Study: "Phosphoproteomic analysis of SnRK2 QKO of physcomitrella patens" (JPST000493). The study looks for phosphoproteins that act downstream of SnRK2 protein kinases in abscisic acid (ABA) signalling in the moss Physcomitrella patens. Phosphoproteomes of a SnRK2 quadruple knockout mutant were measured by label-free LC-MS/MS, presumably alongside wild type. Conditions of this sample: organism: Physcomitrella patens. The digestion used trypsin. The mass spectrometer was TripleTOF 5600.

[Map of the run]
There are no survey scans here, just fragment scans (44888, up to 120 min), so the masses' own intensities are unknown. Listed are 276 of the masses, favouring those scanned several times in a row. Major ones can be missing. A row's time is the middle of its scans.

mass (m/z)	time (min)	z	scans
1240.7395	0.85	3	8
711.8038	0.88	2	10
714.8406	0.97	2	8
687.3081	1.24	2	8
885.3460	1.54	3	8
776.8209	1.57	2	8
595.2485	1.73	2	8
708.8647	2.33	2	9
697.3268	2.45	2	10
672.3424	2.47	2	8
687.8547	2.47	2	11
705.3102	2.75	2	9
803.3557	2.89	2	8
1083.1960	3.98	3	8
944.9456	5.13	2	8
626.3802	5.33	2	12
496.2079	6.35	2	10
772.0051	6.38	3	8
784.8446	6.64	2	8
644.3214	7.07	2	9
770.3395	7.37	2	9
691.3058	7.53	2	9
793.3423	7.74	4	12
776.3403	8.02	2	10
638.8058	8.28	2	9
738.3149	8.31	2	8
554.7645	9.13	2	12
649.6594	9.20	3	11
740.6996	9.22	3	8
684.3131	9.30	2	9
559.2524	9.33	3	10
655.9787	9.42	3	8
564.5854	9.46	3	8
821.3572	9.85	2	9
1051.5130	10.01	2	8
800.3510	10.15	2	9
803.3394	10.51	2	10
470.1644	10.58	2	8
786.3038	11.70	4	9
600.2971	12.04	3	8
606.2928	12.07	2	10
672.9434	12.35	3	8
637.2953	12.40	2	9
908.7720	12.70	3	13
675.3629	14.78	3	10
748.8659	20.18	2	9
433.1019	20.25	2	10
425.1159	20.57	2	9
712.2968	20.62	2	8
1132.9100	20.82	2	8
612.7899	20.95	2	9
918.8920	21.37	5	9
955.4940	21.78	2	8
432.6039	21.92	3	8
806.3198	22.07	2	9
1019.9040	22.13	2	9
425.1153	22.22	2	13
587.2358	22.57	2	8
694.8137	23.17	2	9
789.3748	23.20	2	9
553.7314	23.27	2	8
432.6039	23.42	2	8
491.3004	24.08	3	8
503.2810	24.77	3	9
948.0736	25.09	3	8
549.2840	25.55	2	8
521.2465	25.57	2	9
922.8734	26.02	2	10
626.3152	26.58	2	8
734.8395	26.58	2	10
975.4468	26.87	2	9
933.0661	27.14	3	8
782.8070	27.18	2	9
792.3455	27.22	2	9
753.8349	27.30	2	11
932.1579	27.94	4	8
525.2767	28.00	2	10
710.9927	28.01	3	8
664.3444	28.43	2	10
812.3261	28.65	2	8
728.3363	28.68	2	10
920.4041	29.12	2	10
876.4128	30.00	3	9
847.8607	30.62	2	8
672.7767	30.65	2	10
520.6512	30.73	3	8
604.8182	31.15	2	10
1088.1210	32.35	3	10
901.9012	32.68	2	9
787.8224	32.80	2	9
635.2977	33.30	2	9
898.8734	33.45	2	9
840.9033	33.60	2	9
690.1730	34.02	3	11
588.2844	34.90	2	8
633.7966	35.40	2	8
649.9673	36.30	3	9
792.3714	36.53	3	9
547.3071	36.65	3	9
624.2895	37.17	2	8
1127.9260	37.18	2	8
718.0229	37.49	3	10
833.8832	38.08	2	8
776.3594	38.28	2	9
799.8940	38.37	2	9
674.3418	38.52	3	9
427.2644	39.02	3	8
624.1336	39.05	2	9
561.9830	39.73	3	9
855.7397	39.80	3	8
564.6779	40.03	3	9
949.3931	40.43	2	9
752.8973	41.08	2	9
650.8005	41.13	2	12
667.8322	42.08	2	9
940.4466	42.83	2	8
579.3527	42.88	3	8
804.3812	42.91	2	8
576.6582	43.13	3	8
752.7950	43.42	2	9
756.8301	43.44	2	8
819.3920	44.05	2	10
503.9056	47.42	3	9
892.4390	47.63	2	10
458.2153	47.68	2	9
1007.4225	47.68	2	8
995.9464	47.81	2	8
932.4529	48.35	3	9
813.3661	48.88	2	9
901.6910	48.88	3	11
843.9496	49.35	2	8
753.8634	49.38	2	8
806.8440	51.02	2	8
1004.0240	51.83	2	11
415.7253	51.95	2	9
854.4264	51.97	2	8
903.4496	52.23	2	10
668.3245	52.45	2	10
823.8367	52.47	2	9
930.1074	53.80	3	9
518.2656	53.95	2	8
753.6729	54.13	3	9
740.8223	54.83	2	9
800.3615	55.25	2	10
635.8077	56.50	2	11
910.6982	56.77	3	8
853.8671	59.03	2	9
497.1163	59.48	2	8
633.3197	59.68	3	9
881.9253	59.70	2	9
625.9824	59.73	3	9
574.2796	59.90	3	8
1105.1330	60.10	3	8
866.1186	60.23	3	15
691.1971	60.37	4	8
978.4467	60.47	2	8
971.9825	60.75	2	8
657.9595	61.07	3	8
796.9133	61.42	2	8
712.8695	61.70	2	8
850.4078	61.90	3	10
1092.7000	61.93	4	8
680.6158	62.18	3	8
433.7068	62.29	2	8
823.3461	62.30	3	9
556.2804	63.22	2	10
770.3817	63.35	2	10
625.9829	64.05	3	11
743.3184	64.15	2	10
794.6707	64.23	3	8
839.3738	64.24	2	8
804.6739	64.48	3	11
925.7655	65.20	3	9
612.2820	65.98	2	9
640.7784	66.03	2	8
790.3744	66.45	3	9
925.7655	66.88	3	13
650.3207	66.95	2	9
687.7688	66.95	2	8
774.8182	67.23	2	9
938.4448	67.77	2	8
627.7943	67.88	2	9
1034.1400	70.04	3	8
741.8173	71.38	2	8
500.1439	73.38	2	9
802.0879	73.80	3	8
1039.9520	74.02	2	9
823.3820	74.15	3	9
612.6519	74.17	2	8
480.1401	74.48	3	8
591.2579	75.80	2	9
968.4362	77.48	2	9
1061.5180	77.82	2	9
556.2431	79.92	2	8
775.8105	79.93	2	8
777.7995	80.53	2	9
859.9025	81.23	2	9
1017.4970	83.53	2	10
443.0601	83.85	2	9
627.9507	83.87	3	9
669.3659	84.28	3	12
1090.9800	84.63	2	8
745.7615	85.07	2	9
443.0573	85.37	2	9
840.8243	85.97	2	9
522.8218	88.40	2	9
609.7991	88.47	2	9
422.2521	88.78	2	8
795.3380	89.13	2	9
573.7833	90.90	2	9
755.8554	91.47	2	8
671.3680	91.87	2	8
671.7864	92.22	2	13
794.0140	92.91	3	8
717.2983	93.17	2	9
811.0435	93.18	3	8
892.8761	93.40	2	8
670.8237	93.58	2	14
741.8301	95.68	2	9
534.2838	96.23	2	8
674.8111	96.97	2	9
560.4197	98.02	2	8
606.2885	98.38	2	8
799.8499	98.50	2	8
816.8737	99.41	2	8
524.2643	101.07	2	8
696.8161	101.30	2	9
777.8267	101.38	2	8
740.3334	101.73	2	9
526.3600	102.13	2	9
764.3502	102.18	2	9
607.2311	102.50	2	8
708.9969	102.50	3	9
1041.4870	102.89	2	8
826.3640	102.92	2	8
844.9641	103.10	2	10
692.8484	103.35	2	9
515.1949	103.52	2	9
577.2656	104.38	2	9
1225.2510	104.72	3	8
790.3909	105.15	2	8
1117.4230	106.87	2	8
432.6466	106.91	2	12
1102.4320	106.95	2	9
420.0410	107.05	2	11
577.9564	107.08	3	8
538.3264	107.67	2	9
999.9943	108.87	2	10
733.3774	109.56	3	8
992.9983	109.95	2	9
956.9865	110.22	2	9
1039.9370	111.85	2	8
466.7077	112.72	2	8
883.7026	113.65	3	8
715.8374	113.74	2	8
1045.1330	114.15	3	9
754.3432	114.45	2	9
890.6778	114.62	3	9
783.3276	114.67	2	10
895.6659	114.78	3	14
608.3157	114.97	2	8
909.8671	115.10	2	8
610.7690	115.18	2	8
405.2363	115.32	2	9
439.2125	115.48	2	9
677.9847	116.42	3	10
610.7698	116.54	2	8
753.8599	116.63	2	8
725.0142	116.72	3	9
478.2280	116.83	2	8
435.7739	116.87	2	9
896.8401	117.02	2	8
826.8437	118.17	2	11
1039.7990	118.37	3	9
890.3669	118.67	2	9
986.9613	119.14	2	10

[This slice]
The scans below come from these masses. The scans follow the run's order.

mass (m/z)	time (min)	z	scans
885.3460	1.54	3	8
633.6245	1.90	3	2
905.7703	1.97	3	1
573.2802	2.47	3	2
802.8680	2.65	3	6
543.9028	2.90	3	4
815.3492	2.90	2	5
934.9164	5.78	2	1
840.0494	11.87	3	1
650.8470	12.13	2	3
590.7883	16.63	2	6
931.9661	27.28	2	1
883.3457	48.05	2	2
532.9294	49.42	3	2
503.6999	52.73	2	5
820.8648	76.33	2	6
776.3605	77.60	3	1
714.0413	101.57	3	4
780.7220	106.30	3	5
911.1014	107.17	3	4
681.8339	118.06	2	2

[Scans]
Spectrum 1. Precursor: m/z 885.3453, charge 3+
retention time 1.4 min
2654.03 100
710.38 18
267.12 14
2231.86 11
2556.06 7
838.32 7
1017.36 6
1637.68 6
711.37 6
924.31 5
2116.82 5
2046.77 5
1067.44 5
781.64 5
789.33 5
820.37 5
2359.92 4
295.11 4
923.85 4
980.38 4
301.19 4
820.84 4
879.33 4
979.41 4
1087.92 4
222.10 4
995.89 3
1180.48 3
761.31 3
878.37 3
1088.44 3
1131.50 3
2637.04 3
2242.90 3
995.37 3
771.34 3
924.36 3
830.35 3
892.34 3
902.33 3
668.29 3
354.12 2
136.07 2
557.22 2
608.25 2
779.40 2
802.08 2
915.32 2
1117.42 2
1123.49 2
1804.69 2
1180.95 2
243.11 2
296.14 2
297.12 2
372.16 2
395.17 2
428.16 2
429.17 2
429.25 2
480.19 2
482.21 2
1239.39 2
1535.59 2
Best hit: unidentified

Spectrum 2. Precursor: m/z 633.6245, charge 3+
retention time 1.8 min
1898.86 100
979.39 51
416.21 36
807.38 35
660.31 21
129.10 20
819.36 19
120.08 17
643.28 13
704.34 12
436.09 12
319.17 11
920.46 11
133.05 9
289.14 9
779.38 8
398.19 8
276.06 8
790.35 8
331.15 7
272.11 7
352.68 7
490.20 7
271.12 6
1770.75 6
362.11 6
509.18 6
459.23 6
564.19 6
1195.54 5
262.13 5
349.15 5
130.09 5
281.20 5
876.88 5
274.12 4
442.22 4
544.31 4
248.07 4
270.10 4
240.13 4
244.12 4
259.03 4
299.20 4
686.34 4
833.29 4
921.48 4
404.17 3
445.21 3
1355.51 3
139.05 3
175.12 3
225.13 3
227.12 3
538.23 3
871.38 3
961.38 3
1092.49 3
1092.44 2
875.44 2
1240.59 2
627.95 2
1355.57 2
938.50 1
Best hit: KGIC[+57.0215]SNFLC[+57.0215]DC[+57.0215]KPGDK [almost certain]
Assigned peaks: 319.17 = y(3)+, 416.21 = y(4)+, 544.31 = y(5)+, 704.34 = y(6)+, 352.68 = y(6)++, 819.36 = y(7)+, 979.39 = y(8)+, 490.20 = y(8)++, 1092.49 = y(9)+, 1770.75 = y(15)+, 299.20 = b(3)+, 459.23 = b(4)+, 660.31 = b(6)+, 807.38 = b(7)+, 920.46 = b(8)+, 1195.54 = b(10)+, 1355.57 = b(11)+, 876.88 = b(15)++, 130.09 = y(1)-NH3+, 686.34 = y(6)-H2O+, 961.38 = y(8)-H2O+, 538.23 = y(9)-NH3++, 281.20 = b(3)-H2O+, 442.22 = b(4)-NH3+, 643.28 = b(6)-NH3+, 790.35 = b(7)-NH3+, 779.38 = a(7)+, 627.95 = parent-NH3+++, 1898.86 = parent+, 274.12 = internal-IC[+57.0215], 276.06 = internal-C[+57.0215]D, 331.15 = internal-GIC[+57.0215], 349.15 = internal-SNF, 362.11 = internal-C[+57.0215]SN, 509.18 = internal-C[+57.0215]SNF, 120.08 = immonium F

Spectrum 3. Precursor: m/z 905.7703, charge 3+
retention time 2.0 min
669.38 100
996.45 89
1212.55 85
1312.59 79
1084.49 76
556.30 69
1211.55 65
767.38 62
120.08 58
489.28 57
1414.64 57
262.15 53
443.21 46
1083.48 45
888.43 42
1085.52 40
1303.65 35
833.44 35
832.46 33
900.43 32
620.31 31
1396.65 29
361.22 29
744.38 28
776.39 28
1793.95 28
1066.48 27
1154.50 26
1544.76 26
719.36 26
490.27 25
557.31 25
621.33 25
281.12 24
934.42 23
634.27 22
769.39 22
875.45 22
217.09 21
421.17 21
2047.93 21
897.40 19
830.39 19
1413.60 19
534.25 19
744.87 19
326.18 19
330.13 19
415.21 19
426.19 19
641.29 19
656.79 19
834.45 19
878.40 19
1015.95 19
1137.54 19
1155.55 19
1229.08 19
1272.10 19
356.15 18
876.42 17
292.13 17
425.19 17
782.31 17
Best hit: IAEELIYGAENVTTGASNDFMQVSR [almost certain]
Assigned peaks: 262.15 = y(2)+, 361.22 = y(3)+, 489.28 = y(4)+, 620.31 = y(5)+, 767.38 = y(6)+, 996.45 = y(8)+, 1083.48 = y(9)+, 1211.55 = y(11)+, 1312.59 = y(12)+, 656.79 = y(12)++, 878.40 = y(16)++, 443.21 = b(4)+, 556.30 = b(5)+, 669.38 = b(6)+, 832.46 = b(7)+, 1066.48 = y(9)-NH3+, 1544.76 = b(15)-NH3+, 330.13 = internal-AEE, 421.17 = internal-YGAE, 120.08 = immonium F, 1212.55 = y(11)+ isotope

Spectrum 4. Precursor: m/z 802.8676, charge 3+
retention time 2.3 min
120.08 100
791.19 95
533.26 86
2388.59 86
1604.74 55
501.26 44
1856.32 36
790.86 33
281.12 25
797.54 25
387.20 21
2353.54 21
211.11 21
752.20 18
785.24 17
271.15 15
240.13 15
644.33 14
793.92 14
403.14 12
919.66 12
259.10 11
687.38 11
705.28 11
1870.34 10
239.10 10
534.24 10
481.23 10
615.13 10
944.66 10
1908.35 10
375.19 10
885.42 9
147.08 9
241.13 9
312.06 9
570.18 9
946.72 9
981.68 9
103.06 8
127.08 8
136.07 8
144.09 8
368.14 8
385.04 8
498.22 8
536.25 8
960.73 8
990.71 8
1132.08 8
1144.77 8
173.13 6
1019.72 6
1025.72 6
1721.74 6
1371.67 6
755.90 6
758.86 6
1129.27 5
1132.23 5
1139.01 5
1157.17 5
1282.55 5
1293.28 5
Best hit: unidentified

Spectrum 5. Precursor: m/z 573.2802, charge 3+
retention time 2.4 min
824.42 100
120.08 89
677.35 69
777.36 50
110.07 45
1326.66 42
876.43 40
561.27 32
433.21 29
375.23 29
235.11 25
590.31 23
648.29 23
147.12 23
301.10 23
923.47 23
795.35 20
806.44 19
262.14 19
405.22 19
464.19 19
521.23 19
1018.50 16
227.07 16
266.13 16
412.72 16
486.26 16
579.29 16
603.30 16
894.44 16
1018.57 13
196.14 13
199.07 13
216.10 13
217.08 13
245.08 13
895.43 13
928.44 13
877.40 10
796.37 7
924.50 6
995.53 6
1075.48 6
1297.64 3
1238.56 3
Best hit: EAIHQSEVFSSQIDK [highly likely]
Assigned peaks: 147.12 = y(1)+, 262.14 = y(2)+, 375.23 = y(3)+, 590.31 = y(5)+, 677.35 = y(6)+, 824.42 = y(7)+, 412.72 = y(7)++, 923.47 = y(8)+, 579.29 = b(5)+, 795.35 = b(7)+, 894.44 = b(8)+, 486.26 = y(4)-NH3+, 433.21 = b(4)-H2O+, 561.27 = b(5)-H2O+, 777.36 = b(7)-H2O+, 876.43 = b(8)-H2O+, 877.40 = b(8)-NH3+, 199.07 = internal-SE-H2O, 216.10 = internal-QS, 217.08 = internal-SE, 235.11 = internal-FS, 110.07 = immonium H, 120.08 = immonium F

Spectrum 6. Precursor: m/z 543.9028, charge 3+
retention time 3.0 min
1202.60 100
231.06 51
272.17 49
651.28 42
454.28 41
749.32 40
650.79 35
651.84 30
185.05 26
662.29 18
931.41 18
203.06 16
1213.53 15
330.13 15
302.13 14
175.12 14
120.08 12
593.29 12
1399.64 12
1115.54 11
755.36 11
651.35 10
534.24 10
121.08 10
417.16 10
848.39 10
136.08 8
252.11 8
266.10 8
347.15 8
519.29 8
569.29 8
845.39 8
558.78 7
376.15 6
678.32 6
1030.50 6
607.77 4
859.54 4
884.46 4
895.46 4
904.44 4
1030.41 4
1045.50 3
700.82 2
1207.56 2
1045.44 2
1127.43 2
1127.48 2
Best hit: DDVSGFRGEDIS[+79.9663]PR [almost certain]
Assigned peaks: 175.12 = y(1)+, 272.17 = y(2)+, 1213.53 = y(10)+, 650.79 = y(11)++, 1399.64 = y(12)+, 231.06 = b(2)+, 330.13 = b(3)+, 417.16 = b(4)+, 454.28 = y(4)-H3PO4+, 534.24 = y(4)-H2O+, 569.29 = y(5)-H3PO4+, 755.36 = y(7)-H3PO4+, 1115.54 = y(10)-H3PO4+, 1202.60 = y(11)-H3PO4+, 749.32 = y(13)-NH3++, 203.06 = a(2)+, 302.13 = a(3)+, 120.08 = immonium F

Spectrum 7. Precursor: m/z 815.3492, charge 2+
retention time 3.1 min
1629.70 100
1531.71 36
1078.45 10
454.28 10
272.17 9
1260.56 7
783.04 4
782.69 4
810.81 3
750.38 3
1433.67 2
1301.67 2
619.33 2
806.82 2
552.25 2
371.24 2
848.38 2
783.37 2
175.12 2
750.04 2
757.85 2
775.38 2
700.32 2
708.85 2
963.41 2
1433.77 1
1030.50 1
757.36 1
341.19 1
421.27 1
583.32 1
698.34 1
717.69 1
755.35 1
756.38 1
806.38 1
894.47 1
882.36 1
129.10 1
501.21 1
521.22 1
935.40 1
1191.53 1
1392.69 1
Best hit: DDVSGFRGEDIS[+79.9663]PR [almost certain]
Assigned peaks: 175.12 = y(1)+, 272.17 = y(2)+, 552.25 = y(4)+, 700.32 = y(12)++, 757.85 = y(13)++, 963.41 = b(9)+, 1078.45 = b(10)+, 1191.53 = b(11)+, 341.19 = y(3)-H3PO4+, 454.28 = y(4)-H3PO4+, 698.34 = y(6)-H3PO4+, 1301.67 = y(12)-H3PO4+, 708.85 = y(13)-H3PO4++, 1260.56 = b(12)-H3PO4+, 806.82 = parent-NH3++, 1629.70 = parent+

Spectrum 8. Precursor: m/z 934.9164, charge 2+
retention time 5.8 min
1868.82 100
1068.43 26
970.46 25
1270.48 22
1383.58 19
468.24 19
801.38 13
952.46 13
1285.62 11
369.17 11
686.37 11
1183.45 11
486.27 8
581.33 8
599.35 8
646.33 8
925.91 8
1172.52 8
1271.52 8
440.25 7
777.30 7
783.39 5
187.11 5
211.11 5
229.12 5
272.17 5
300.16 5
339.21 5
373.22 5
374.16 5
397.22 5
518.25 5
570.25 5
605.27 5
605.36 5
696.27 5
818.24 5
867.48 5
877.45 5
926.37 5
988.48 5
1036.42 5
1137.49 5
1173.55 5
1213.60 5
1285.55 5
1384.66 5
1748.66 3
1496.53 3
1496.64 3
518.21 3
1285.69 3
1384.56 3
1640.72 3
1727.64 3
Best hit: EVASVISDPASS[+79.9663]SGETPR [about even]; or EVASVISDPAS[+79.9663]SSGETPR [less likely]; or EVASVISDPASSS[+79.9663]GETPR [less likely]
The site of the modification is ambiguous.
Assigned peaks under the best match: 272.17 = y(2)+, 373.22 = y(3)+, 646.33 = y(6)+, 1068.43 = y(10)+, 1183.45 = y(11)+, 1270.48 = y(12)+, 1383.58 = y(13)+, 1640.72 = y(16)+, 229.12 = b(2)+, 300.16 = b(3)+, 686.37 = b(7)+, 801.38 = b(8)+, 1496.64 = b(15)+, 970.46 = y(10)-H3PO4+, 1172.52 = y(12)-H3PO4+, 1285.62 = y(13)-H3PO4+, 1384.66 = y(14)-H3PO4+, 211.11 = b(2)-H2O+, 369.17 = b(4)-H2O+, 468.24 = b(5)-H2O+, 581.33 = b(6)-H2O+, 783.39 = b(8)-H2O+, 925.91 = parent-H2O++, 1868.82 = parent+

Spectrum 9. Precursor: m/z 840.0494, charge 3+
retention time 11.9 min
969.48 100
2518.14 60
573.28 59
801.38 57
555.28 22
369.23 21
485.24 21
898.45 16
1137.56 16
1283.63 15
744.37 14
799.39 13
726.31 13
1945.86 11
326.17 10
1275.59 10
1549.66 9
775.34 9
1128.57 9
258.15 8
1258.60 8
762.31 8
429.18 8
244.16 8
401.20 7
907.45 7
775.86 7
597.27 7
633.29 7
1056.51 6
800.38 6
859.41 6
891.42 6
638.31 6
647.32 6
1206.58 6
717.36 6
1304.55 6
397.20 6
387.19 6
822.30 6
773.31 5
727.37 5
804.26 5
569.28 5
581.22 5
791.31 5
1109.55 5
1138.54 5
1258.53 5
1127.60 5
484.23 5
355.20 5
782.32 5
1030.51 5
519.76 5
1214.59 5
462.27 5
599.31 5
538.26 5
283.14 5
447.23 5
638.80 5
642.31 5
Best hit: KEESVPEVASASS[+79.9663]PAPAPMAEEPK [almost certain]
Assigned peaks: 244.16 = y(2)+, 801.38 = y(7)+, 401.20 = y(7)++, 1137.56 = y(11)+, 569.28 = y(11)++, 1304.55 = y(12)+, 258.15 = b(2)+, 387.19 = b(3)+, 573.28 = b(5)+, 799.39 = b(7)+, 898.45 = b(8)+, 969.48 = b(9)+, 485.24 = b(9)++, 1056.51 = b(10)+, 1214.59 = b(12)+, 1549.66 = b(15)+, 775.34 = b(15)++, 1945.86 = b(19)+, 355.20 = y(3)-H2O+, 1206.58 = y(12)-H3PO4+, 647.32 = y(13)-H3PO4++, 555.28 = b(5)-H2O+, 519.76 = b(10)-H2O++, 1109.55 = b(11)-H2O+, 1283.63 = b(13)-H3PO4+, 642.31 = b(13)-H3PO4++, 2518.14 = parent+, 429.18 = internal-PMAE, 597.27 = internal-PAPMAE

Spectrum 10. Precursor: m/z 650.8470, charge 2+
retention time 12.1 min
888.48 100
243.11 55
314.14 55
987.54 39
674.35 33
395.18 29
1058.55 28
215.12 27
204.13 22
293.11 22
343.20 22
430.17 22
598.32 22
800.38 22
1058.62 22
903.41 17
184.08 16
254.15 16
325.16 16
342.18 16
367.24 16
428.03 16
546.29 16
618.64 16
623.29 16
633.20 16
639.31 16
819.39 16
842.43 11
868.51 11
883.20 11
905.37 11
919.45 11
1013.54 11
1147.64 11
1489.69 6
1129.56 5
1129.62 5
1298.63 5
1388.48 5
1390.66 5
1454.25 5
Best hit: NGAAVTLQNLDGK [almost certain]
Assigned peaks: 204.13 = y(2)+, 546.29 = y(5)+, 674.35 = y(6)+, 888.48 = y(8)+, 987.54 = y(9)+, 1129.62 = y(11)+, 243.11 = b(3)+, 314.14 = b(4)+, 215.12 = a(3)+

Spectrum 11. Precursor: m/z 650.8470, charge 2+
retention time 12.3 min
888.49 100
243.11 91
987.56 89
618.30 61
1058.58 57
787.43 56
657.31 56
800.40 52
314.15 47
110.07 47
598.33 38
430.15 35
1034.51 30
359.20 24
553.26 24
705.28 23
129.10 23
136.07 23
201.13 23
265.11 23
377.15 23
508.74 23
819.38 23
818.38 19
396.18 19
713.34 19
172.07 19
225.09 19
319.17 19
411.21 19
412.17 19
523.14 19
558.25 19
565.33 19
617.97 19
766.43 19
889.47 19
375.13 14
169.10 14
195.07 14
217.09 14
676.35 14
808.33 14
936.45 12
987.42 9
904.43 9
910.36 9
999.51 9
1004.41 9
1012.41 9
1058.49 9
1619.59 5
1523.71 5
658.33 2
Same precursor as scan 10 and at about the same time. Recurring here: that scan's b(3)+, b(4)+ and y(8)+.
Best hit: NGAAVTLQNLDGK [highly likely]
Assigned peaks: 787.43 = y(7)+, 888.49 = y(8)+, 987.56 = y(9)+, 1058.58 = y(10)+, 172.07 = b(2)+, 243.11 = b(3)+, 314.15 = b(4)+, 657.31 = y(6)-NH3+, 396.18 = b(5)-NH3+

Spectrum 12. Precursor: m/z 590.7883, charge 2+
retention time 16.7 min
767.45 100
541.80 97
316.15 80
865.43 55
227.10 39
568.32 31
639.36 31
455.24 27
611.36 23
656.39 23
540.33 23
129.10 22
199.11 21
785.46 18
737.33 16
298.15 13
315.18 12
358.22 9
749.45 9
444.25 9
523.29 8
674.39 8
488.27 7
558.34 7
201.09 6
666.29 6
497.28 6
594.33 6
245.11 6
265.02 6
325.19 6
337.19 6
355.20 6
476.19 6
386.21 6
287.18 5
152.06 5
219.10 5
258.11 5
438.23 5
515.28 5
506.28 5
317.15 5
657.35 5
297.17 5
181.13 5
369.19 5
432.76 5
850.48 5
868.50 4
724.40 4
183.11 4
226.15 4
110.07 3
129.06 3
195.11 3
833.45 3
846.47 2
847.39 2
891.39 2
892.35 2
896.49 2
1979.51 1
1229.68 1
Best hit: ASRAS[+79.9663]LAKPEA [almost certain]
Assigned peaks: 219.10 = y(2)+, 316.15 = y(3)+, 444.25 = y(4)+, 515.28 = y(5)+, 315.18 = b(3)+, 386.21 = b(4)+, 666.29 = b(6)+, 737.33 = b(7)+, 865.43 = b(8)+, 201.09 = y(2)-H2O+, 497.28 = y(5)-H2O+, 506.28 = y(10)-H3PO4++, 297.17 = b(3)-H2O+, 298.15 = b(3)-NH3+, 369.19 = b(4)-NH3+, 455.24 = b(5)-H3PO4+, 568.32 = b(6)-H3PO4+, 639.36 = b(7)-H3PO4+, 767.45 = b(8)-H3PO4+, 432.76 = b(9)-H3PO4++, 287.18 = a(3)+, 358.22 = a(4)+, 541.80 = parent-H3PO4++, 199.11 = internal-PE-CO, 227.10 = internal-PE

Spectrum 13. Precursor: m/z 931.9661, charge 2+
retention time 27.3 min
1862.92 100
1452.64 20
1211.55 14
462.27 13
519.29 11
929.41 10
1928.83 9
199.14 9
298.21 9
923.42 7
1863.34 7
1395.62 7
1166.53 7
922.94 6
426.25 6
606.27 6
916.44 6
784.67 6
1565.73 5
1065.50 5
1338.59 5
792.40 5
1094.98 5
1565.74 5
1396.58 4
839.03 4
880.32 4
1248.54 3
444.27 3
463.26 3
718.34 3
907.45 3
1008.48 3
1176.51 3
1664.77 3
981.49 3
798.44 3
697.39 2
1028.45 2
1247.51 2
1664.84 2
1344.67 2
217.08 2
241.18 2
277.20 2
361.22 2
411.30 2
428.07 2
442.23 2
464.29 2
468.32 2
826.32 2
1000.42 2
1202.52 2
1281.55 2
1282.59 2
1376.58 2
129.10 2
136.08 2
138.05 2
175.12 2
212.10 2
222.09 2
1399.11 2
Best hit: VVVIGGGDTGTDC[+57.0215]IGTSVR [almost certain]
Assigned peaks: 175.12 = y(1)+, 361.22 = y(3)+, 462.27 = y(4)+, 519.29 = y(5)+, 792.40 = y(7)+, 1008.48 = y(9)+, 1065.50 = y(10)+, 1166.53 = y(11)+, 1281.55 = y(12)+, 1338.59 = y(13)+, 1395.62 = y(14)+, 1452.64 = y(15)+, 1565.73 = y(16)+, 1664.77 = y(17)+, 199.14 = b(2)+, 298.21 = b(3)+, 411.30 = b(4)+, 468.32 = b(5)+, 697.39 = b(8)+, 798.44 = b(9)+, 1344.67 = b(14)+, 1862.92 = parent+

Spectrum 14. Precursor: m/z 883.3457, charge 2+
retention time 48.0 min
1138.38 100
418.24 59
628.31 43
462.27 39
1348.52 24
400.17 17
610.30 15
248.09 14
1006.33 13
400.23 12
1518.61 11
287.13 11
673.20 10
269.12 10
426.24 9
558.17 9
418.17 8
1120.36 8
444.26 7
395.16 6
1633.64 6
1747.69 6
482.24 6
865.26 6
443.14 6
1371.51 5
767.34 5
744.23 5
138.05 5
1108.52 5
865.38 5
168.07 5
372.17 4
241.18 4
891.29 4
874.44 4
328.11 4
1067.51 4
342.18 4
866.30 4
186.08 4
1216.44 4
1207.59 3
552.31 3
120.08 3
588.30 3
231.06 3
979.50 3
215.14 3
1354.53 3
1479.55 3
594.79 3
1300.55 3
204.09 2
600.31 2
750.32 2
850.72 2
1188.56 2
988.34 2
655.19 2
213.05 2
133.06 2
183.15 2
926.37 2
Best hit: AQSMPLPDDDDDAFDN [highly likely]
Assigned peaks: 133.06 = y(1)+, 248.09 = y(2)+, 395.16 = y(3)+, 1138.38 = y(10)+, 1348.52 = y(12)+, 1479.55 = y(13)+, 287.13 = b(3)+, 418.17 = b(4)+, 628.31 = b(6)+, 1371.51 = b(13)+, 1518.61 = b(14)+, 1633.64 = b(15)+, 231.06 = y(2)-NH3+, 1120.36 = y(10)-H2O+, 269.12 = b(3)-H2O+, 400.17 = b(4)-H2O+, 610.30 = b(6)-H2O+, 1354.53 = b(13)-NH3+, 328.11 = internal-PDD, 443.14 = internal-PDDD, 558.17 = internal-PDDDD, 673.20 = internal-PDDDDD, 120.08 = immonium F

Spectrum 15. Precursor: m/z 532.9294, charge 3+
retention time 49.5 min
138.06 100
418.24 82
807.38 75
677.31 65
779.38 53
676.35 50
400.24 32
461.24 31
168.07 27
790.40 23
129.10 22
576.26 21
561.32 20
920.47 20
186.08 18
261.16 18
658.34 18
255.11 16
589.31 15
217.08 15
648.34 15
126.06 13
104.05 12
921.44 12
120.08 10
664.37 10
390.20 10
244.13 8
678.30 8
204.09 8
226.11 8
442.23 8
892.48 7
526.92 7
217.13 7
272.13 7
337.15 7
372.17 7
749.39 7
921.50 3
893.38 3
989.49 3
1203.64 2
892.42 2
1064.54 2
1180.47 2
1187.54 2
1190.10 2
Best hit: DRIGFSMITDAENK [almost certain]
Assigned peaks: 261.16 = y(2)+, 390.20 = y(3)+, 461.24 = y(4)+, 576.26 = y(5)+, 677.31 = y(6)+, 790.40 = y(7)+, 921.44 = y(8)+, 272.13 = b(2)+, 442.23 = b(4)+, 589.31 = b(5)+, 676.35 = b(6)+, 807.38 = b(7)+, 920.47 = b(8)+, 244.13 = y(2)-NH3+, 255.11 = b(2)-NH3+, 658.34 = b(6)-H2O+, 526.92 = parent-H2O+++, 217.08 = internal-TD, 104.05 = immonium M

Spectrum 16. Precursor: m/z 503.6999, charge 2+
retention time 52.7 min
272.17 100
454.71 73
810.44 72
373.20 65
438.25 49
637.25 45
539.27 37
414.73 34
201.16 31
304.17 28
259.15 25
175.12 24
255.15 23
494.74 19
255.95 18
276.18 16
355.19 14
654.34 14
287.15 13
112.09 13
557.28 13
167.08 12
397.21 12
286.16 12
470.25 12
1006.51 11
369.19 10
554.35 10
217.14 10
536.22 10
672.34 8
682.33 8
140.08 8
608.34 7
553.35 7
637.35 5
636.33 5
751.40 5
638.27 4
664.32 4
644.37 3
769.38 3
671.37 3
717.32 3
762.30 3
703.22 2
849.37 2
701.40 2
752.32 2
Best hit: RFS[+79.9663]PS[+79.9663]PR [almost certain]
Assigned peaks: 175.12 = y(1)+, 272.17 = y(2)+, 536.22 = y(4)+, 703.22 = y(5)+, 304.17 = b(2)+, 255.15 = y(2)-NH3+, 438.25 = y(4)-H3PO4+, 752.32 = y(6)-H3PO4+, 287.15 = b(2)-NH3+, 373.20 = b(3)-H3PO4+, 470.25 = b(4)-H3PO4+, 637.25 = b(5)-H3PO4+, 276.18 = a(2)+, 454.71 = parent-H3PO4++, 112.09 = immonium R-NH3

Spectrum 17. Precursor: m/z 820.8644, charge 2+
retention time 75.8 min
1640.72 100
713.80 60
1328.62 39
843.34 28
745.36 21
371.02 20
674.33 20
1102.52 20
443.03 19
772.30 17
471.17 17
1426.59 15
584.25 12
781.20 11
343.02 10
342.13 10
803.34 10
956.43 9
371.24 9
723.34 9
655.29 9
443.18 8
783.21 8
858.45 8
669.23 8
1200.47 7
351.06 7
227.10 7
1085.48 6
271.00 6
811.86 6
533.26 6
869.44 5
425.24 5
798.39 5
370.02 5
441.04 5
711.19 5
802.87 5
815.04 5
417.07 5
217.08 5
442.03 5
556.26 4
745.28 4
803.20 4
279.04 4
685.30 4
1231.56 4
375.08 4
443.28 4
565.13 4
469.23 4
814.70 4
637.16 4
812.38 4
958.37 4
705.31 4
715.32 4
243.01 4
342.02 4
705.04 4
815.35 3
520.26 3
Best hit: ITPEDEIAGMDLT[+79.9663]R [almost certain]
Assigned peaks: 584.25 = y(4)+, 772.30 = y(6)+, 843.34 = y(7)+, 956.43 = y(8)+, 1085.48 = y(9)+, 1426.59 = y(12)+, 713.80 = y(12)++, 556.26 = b(5)+, 685.30 = b(6)+, 798.39 = b(7)+, 371.24 = y(3)-H3PO4+, 674.33 = y(6)-H3PO4+, 745.36 = y(7)-H3PO4+, 858.45 = y(8)-H3PO4+, 1102.52 = y(10)-H3PO4+, 1231.56 = y(11)-H3PO4+, 1328.62 = y(12)-H3PO4+, 811.86 = parent-H2O++, 1640.72 = parent+, 227.10 = internal-PE, 342.13 = internal-PED, 443.18 = internal-TPED, 471.17 = internal-PEDE, 655.29 = internal-PEDEIA

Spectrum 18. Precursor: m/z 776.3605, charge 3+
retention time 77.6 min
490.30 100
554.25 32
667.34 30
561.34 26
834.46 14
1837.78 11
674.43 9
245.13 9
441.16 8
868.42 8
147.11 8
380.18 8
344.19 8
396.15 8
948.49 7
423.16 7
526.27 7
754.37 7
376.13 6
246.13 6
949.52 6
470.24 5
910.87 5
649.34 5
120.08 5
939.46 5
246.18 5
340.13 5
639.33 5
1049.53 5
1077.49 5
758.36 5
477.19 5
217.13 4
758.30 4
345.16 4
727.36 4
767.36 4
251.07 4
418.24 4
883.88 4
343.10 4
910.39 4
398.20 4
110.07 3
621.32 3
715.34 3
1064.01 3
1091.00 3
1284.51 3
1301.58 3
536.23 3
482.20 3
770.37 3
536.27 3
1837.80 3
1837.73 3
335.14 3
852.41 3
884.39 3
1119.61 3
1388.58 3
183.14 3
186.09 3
Best hit: HSDTIISNASC[+57.0215]TTNC[+47.9847]LAPFVK [highly likely]
Assigned peaks: 147.11 = y(1)+, 246.18 = y(2)+, 490.30 = y(4)+, 561.34 = y(5)+, 674.43 = y(6)+, 470.24 = y(8)++, 1301.58 = y(11)+, 340.13 = b(3)+, 441.16 = b(4)+, 554.25 = b(5)+, 667.34 = b(6)+, 754.37 = b(7)+, 868.42 = b(8)+, 939.46 = b(9)+, 1388.58 = b(13)+, 883.88 = b(16)++, 1837.78 = b(17)+, 1091.00 = b(20)++, 423.16 = b(4)-H2O+, 649.34 = b(6)-H2O+, 910.39 = b(17)-H2O++, 910.87 = b(17)-NH3++, 526.27 = a(5)+, 186.09 = internal-NA, 217.13 = internal-PF-CO, 245.13 = internal-PF, 110.07 = immonium H, 120.08 = immonium F

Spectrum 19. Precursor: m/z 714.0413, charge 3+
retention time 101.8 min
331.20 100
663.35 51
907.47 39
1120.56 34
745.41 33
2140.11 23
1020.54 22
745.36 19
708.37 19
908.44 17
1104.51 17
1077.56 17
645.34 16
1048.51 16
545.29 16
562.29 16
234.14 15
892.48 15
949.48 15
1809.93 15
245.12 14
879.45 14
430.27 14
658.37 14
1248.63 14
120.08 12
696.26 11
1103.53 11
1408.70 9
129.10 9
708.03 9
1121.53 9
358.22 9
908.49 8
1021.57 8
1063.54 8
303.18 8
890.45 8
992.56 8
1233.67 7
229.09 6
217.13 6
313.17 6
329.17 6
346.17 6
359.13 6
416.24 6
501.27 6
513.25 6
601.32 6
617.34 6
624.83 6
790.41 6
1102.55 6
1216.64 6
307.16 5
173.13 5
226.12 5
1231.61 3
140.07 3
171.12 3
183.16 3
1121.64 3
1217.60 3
Best hit: KQTGFTPFIGNGFSLDVPSK [almost certain]
Assigned peaks: 234.14 = y(2)+, 331.20 = y(3)+, 430.27 = y(4)+, 545.29 = y(5)+, 658.37 = y(6)+, 745.41 = y(7)+, 892.48 = y(8)+, 949.48 = y(9)+, 1063.54 = y(10)+, 1120.56 = y(11)+, 1233.67 = y(12)+, 562.29 = b(5)+, 663.35 = b(6)+, 907.47 = b(8)+, 1020.54 = b(9)+, 1077.56 = b(10)+, 1248.63 = b(12)+, 624.83 = b(12)++, 1809.93 = b(17)+, 129.10 = y(1)-H2O+, 1102.55 = y(11)-H2O+, 1103.53 = y(11)-NH3+, 1216.64 = y(12)-NH3+, 120.08 = b(2)-H2O++, 645.34 = b(6)-H2O+, 890.45 = b(8)-NH3+, 1231.61 = b(12)-NH3+, 992.56 = a(9)+, 708.03 = parent-H2O+++, 708.37 = parent-NH3+++, 2140.11 = parent+, 229.09 = internal-GNG, 346.17 = internal-FTP

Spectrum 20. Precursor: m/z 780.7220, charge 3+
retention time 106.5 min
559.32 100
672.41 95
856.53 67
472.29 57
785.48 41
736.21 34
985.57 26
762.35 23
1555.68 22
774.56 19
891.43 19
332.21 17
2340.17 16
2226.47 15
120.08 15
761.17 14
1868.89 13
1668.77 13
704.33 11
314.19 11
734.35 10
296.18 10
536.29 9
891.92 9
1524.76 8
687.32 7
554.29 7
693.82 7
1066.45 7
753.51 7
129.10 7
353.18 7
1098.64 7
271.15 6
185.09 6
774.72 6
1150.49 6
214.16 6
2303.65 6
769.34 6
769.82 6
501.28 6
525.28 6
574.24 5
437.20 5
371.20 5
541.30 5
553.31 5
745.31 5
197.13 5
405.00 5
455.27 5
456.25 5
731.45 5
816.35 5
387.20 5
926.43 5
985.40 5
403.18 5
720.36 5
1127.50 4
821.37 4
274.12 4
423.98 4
Best hit: QLET[+79.9663]VKSSEC[+57.0215]LEALLSPSIR [less likely]; or QLETVKSS[+79.9663]EC[+57.0215]LEALLSPSIR [less likely]; or QLETVKS[+79.9663]SEC[+57.0215]LEALLSPSIR [less likely]
The site of the modification is ambiguous.
Assigned peaks under the best match: 472.29 = y(4)+, 559.32 = y(5)+, 672.41 = y(6)+, 785.48 = y(7)+, 856.53 = y(8)+, 985.57 = y(9)+, 1098.64 = y(10)+, 371.20 = b(3)+, 1555.68 = b(13)+, 1668.77 = b(14)+, 891.43 = b(15)++, 1868.89 = b(16)+, 455.27 = y(4)-NH3+, 541.30 = y(5)-H2O+, 353.18 = b(3)-H2O+, 553.31 = b(5)-H3PO4+, 762.35 = b(6)-NH3+, 693.82 = b(12)-H3PO4++, 769.34 = b(13)-H2O++, 769.82 = b(13)-NH3++, 926.43 = b(16)-NH3++, 214.16 = a(2)+, 774.72 = parent-H2O+++, 2340.17 = parent+, 185.09 = internal-SP, 274.12 = internal-C[+57.0215]L

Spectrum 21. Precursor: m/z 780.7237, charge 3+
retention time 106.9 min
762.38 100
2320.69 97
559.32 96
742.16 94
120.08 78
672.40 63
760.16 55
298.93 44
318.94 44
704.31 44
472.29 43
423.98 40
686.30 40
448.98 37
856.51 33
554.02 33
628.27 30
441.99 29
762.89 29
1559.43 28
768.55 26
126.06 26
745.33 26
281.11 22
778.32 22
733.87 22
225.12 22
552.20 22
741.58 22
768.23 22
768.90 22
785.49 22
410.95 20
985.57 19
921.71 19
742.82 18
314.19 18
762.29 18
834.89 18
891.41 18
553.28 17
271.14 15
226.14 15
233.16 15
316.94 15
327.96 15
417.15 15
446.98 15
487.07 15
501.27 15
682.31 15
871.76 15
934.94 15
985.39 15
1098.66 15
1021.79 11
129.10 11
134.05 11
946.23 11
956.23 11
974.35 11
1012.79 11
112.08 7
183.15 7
Best hit: QLET[+79.9663]VKSSEC[+57.0215]LEALLSPSIR [about even]; or QLETVKS[+79.9663]SEC[+57.0215]LEALLSPSIR [less likely]; or QLETVKSS[+79.9663]EC[+57.0215]LEALLSPSIR [less likely]
The site of the modification is ambiguous.
Assigned peaks under the best match: 472.29 = y(4)+, 559.32 = y(5)+, 672.40 = y(6)+, 785.49 = y(7)+, 856.51 = y(8)+, 985.57 = y(9)+, 1098.66 = y(10)+, 552.20 = b(4)+, 742.82 = b(12)++, 778.32 = b(13)++, 834.89 = b(14)++, 891.41 = b(15)++, 934.94 = b(16)++

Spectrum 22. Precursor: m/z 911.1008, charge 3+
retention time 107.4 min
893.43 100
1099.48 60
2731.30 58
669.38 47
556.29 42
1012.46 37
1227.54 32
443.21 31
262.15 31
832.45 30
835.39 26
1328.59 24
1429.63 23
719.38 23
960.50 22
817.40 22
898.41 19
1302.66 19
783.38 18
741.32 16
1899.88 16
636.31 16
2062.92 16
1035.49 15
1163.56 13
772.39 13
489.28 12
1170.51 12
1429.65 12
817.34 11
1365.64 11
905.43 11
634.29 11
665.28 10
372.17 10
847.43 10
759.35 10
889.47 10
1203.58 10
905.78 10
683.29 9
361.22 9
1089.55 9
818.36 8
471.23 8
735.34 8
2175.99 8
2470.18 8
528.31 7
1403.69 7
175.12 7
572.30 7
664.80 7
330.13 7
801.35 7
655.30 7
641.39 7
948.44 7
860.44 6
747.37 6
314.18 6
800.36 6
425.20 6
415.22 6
Relative to scan 3, the neutral mass is about 15.99 Da heavier. The peaks in common include that scan's b(4)+, b(5)+, b(6)+, b(7)+, y(2)+, y(3)+ and y(4)+. Moved by the same mass: scan 3's y(5)+ to 636.31, y(6)+ to 783.38, y(8)+ to 1012.46, y(9)+ to 1099.48, y(11)+ to 1227.54.
Best hit: IAEELIYGAENVTTGASNDFM[+15.9949]QVSR [almost certain]
Assigned peaks: 175.12 = y(1)+, 262.15 = y(2)+, 361.22 = y(3)+, 489.28 = y(4)+, 636.31 = y(5)+, 783.38 = y(6)+, 898.41 = y(7)+, 1012.46 = y(8)+, 1099.48 = y(9)+, 1170.51 = y(10)+, 1227.54 = y(11)+, 1328.59 = y(12)+, 664.80 = y(12)++, 1429.63 = y(13)+, 1899.88 = y(18)+, 2062.92 = y(19)+, 2175.99 = y(20)+, 443.21 = b(4)+, 556.29 = b(5)+, 669.38 = b(6)+, 832.45 = b(7)+, 889.47 = b(8)+, 960.50 = b(9)+, 1089.55 = b(10)+, 1203.58 = b(11)+, 1302.66 = b(12)+, 1403.69 = b(13)+, 2470.18 = b(23)+, 1035.49 = y(9)-CH4SO+, 1365.64 = y(13)-CH4SO+, 425.20 = b(4)-H2O+, 415.22 = a(4)+, 528.31 = a(5)+, 641.39 = a(6)+, 905.43 = parent-NH3+++, 330.13 = internal-AEE

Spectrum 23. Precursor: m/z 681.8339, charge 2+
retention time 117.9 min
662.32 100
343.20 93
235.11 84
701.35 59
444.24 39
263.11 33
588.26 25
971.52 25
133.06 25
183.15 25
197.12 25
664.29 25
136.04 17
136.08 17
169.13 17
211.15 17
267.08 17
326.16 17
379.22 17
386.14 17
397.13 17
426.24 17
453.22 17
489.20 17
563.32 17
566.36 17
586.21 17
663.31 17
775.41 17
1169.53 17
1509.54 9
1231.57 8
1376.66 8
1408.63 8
Best hit: DFEPVLSMTPLN [almost certain]
Assigned peaks: 343.20 = y(3)+, 444.24 = y(4)+, 662.32 = y(6)+, 775.41 = y(7)+, 971.52 = y(9)+, 263.11 = b(2)+, 489.20 = b(4)+, 588.26 = b(5)+, 701.35 = b(6)+, 426.24 = y(4)-H2O+, 235.11 = a(2)+

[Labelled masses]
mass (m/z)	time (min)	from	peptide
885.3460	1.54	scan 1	no label
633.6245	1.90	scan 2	KGIC[+57.0215]SNFLC[+57.0215]DC[+57.0215]KPGDK
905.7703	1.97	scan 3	IAEELIYGAENVTTGASNDFMQVSR
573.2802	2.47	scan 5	EAIHQSEVFSSQIDK
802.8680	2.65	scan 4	no label
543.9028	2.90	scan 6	DDVSGFRGEDIS[+79.9663]PR
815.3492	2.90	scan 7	DDVSGFRGEDIS[+79.9663]PR
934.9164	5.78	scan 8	EVASVISDPASS[+79.9663]SGETPR (site uncertain)
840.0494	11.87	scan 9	KEESVPEVASASS[+79.9663]PAPAPMAEEPK
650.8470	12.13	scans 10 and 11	NGAAVTLQNLDGK
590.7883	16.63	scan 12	ASRAS[+79.9663]LAKPEA
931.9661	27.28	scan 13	VVVIGGGDTGTDC[+57.0215]IGTSVR
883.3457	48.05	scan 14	AQSMPLPDDDDDAFDN
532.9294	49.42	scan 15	DRIGFSMITDAENK
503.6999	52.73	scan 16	RFS[+79.9663]PS[+79.9663]PR
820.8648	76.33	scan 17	ITPEDEIAGMDLT[+79.9663]R
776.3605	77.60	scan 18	HSDTIISNASC[+57.0215]TTNC[+47.9847]LAPFVK
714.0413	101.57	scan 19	KQTGFTPFIGNGFSLDVPSK
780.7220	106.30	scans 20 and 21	QLET[+79.9663]VKSSEC[+57.0215]LEALLSPSIR (site uncertain)
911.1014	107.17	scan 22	IAEELIYGAENVTTGASNDFM[+15.9949]QVSR
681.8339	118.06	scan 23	DFEPVLSMTPLN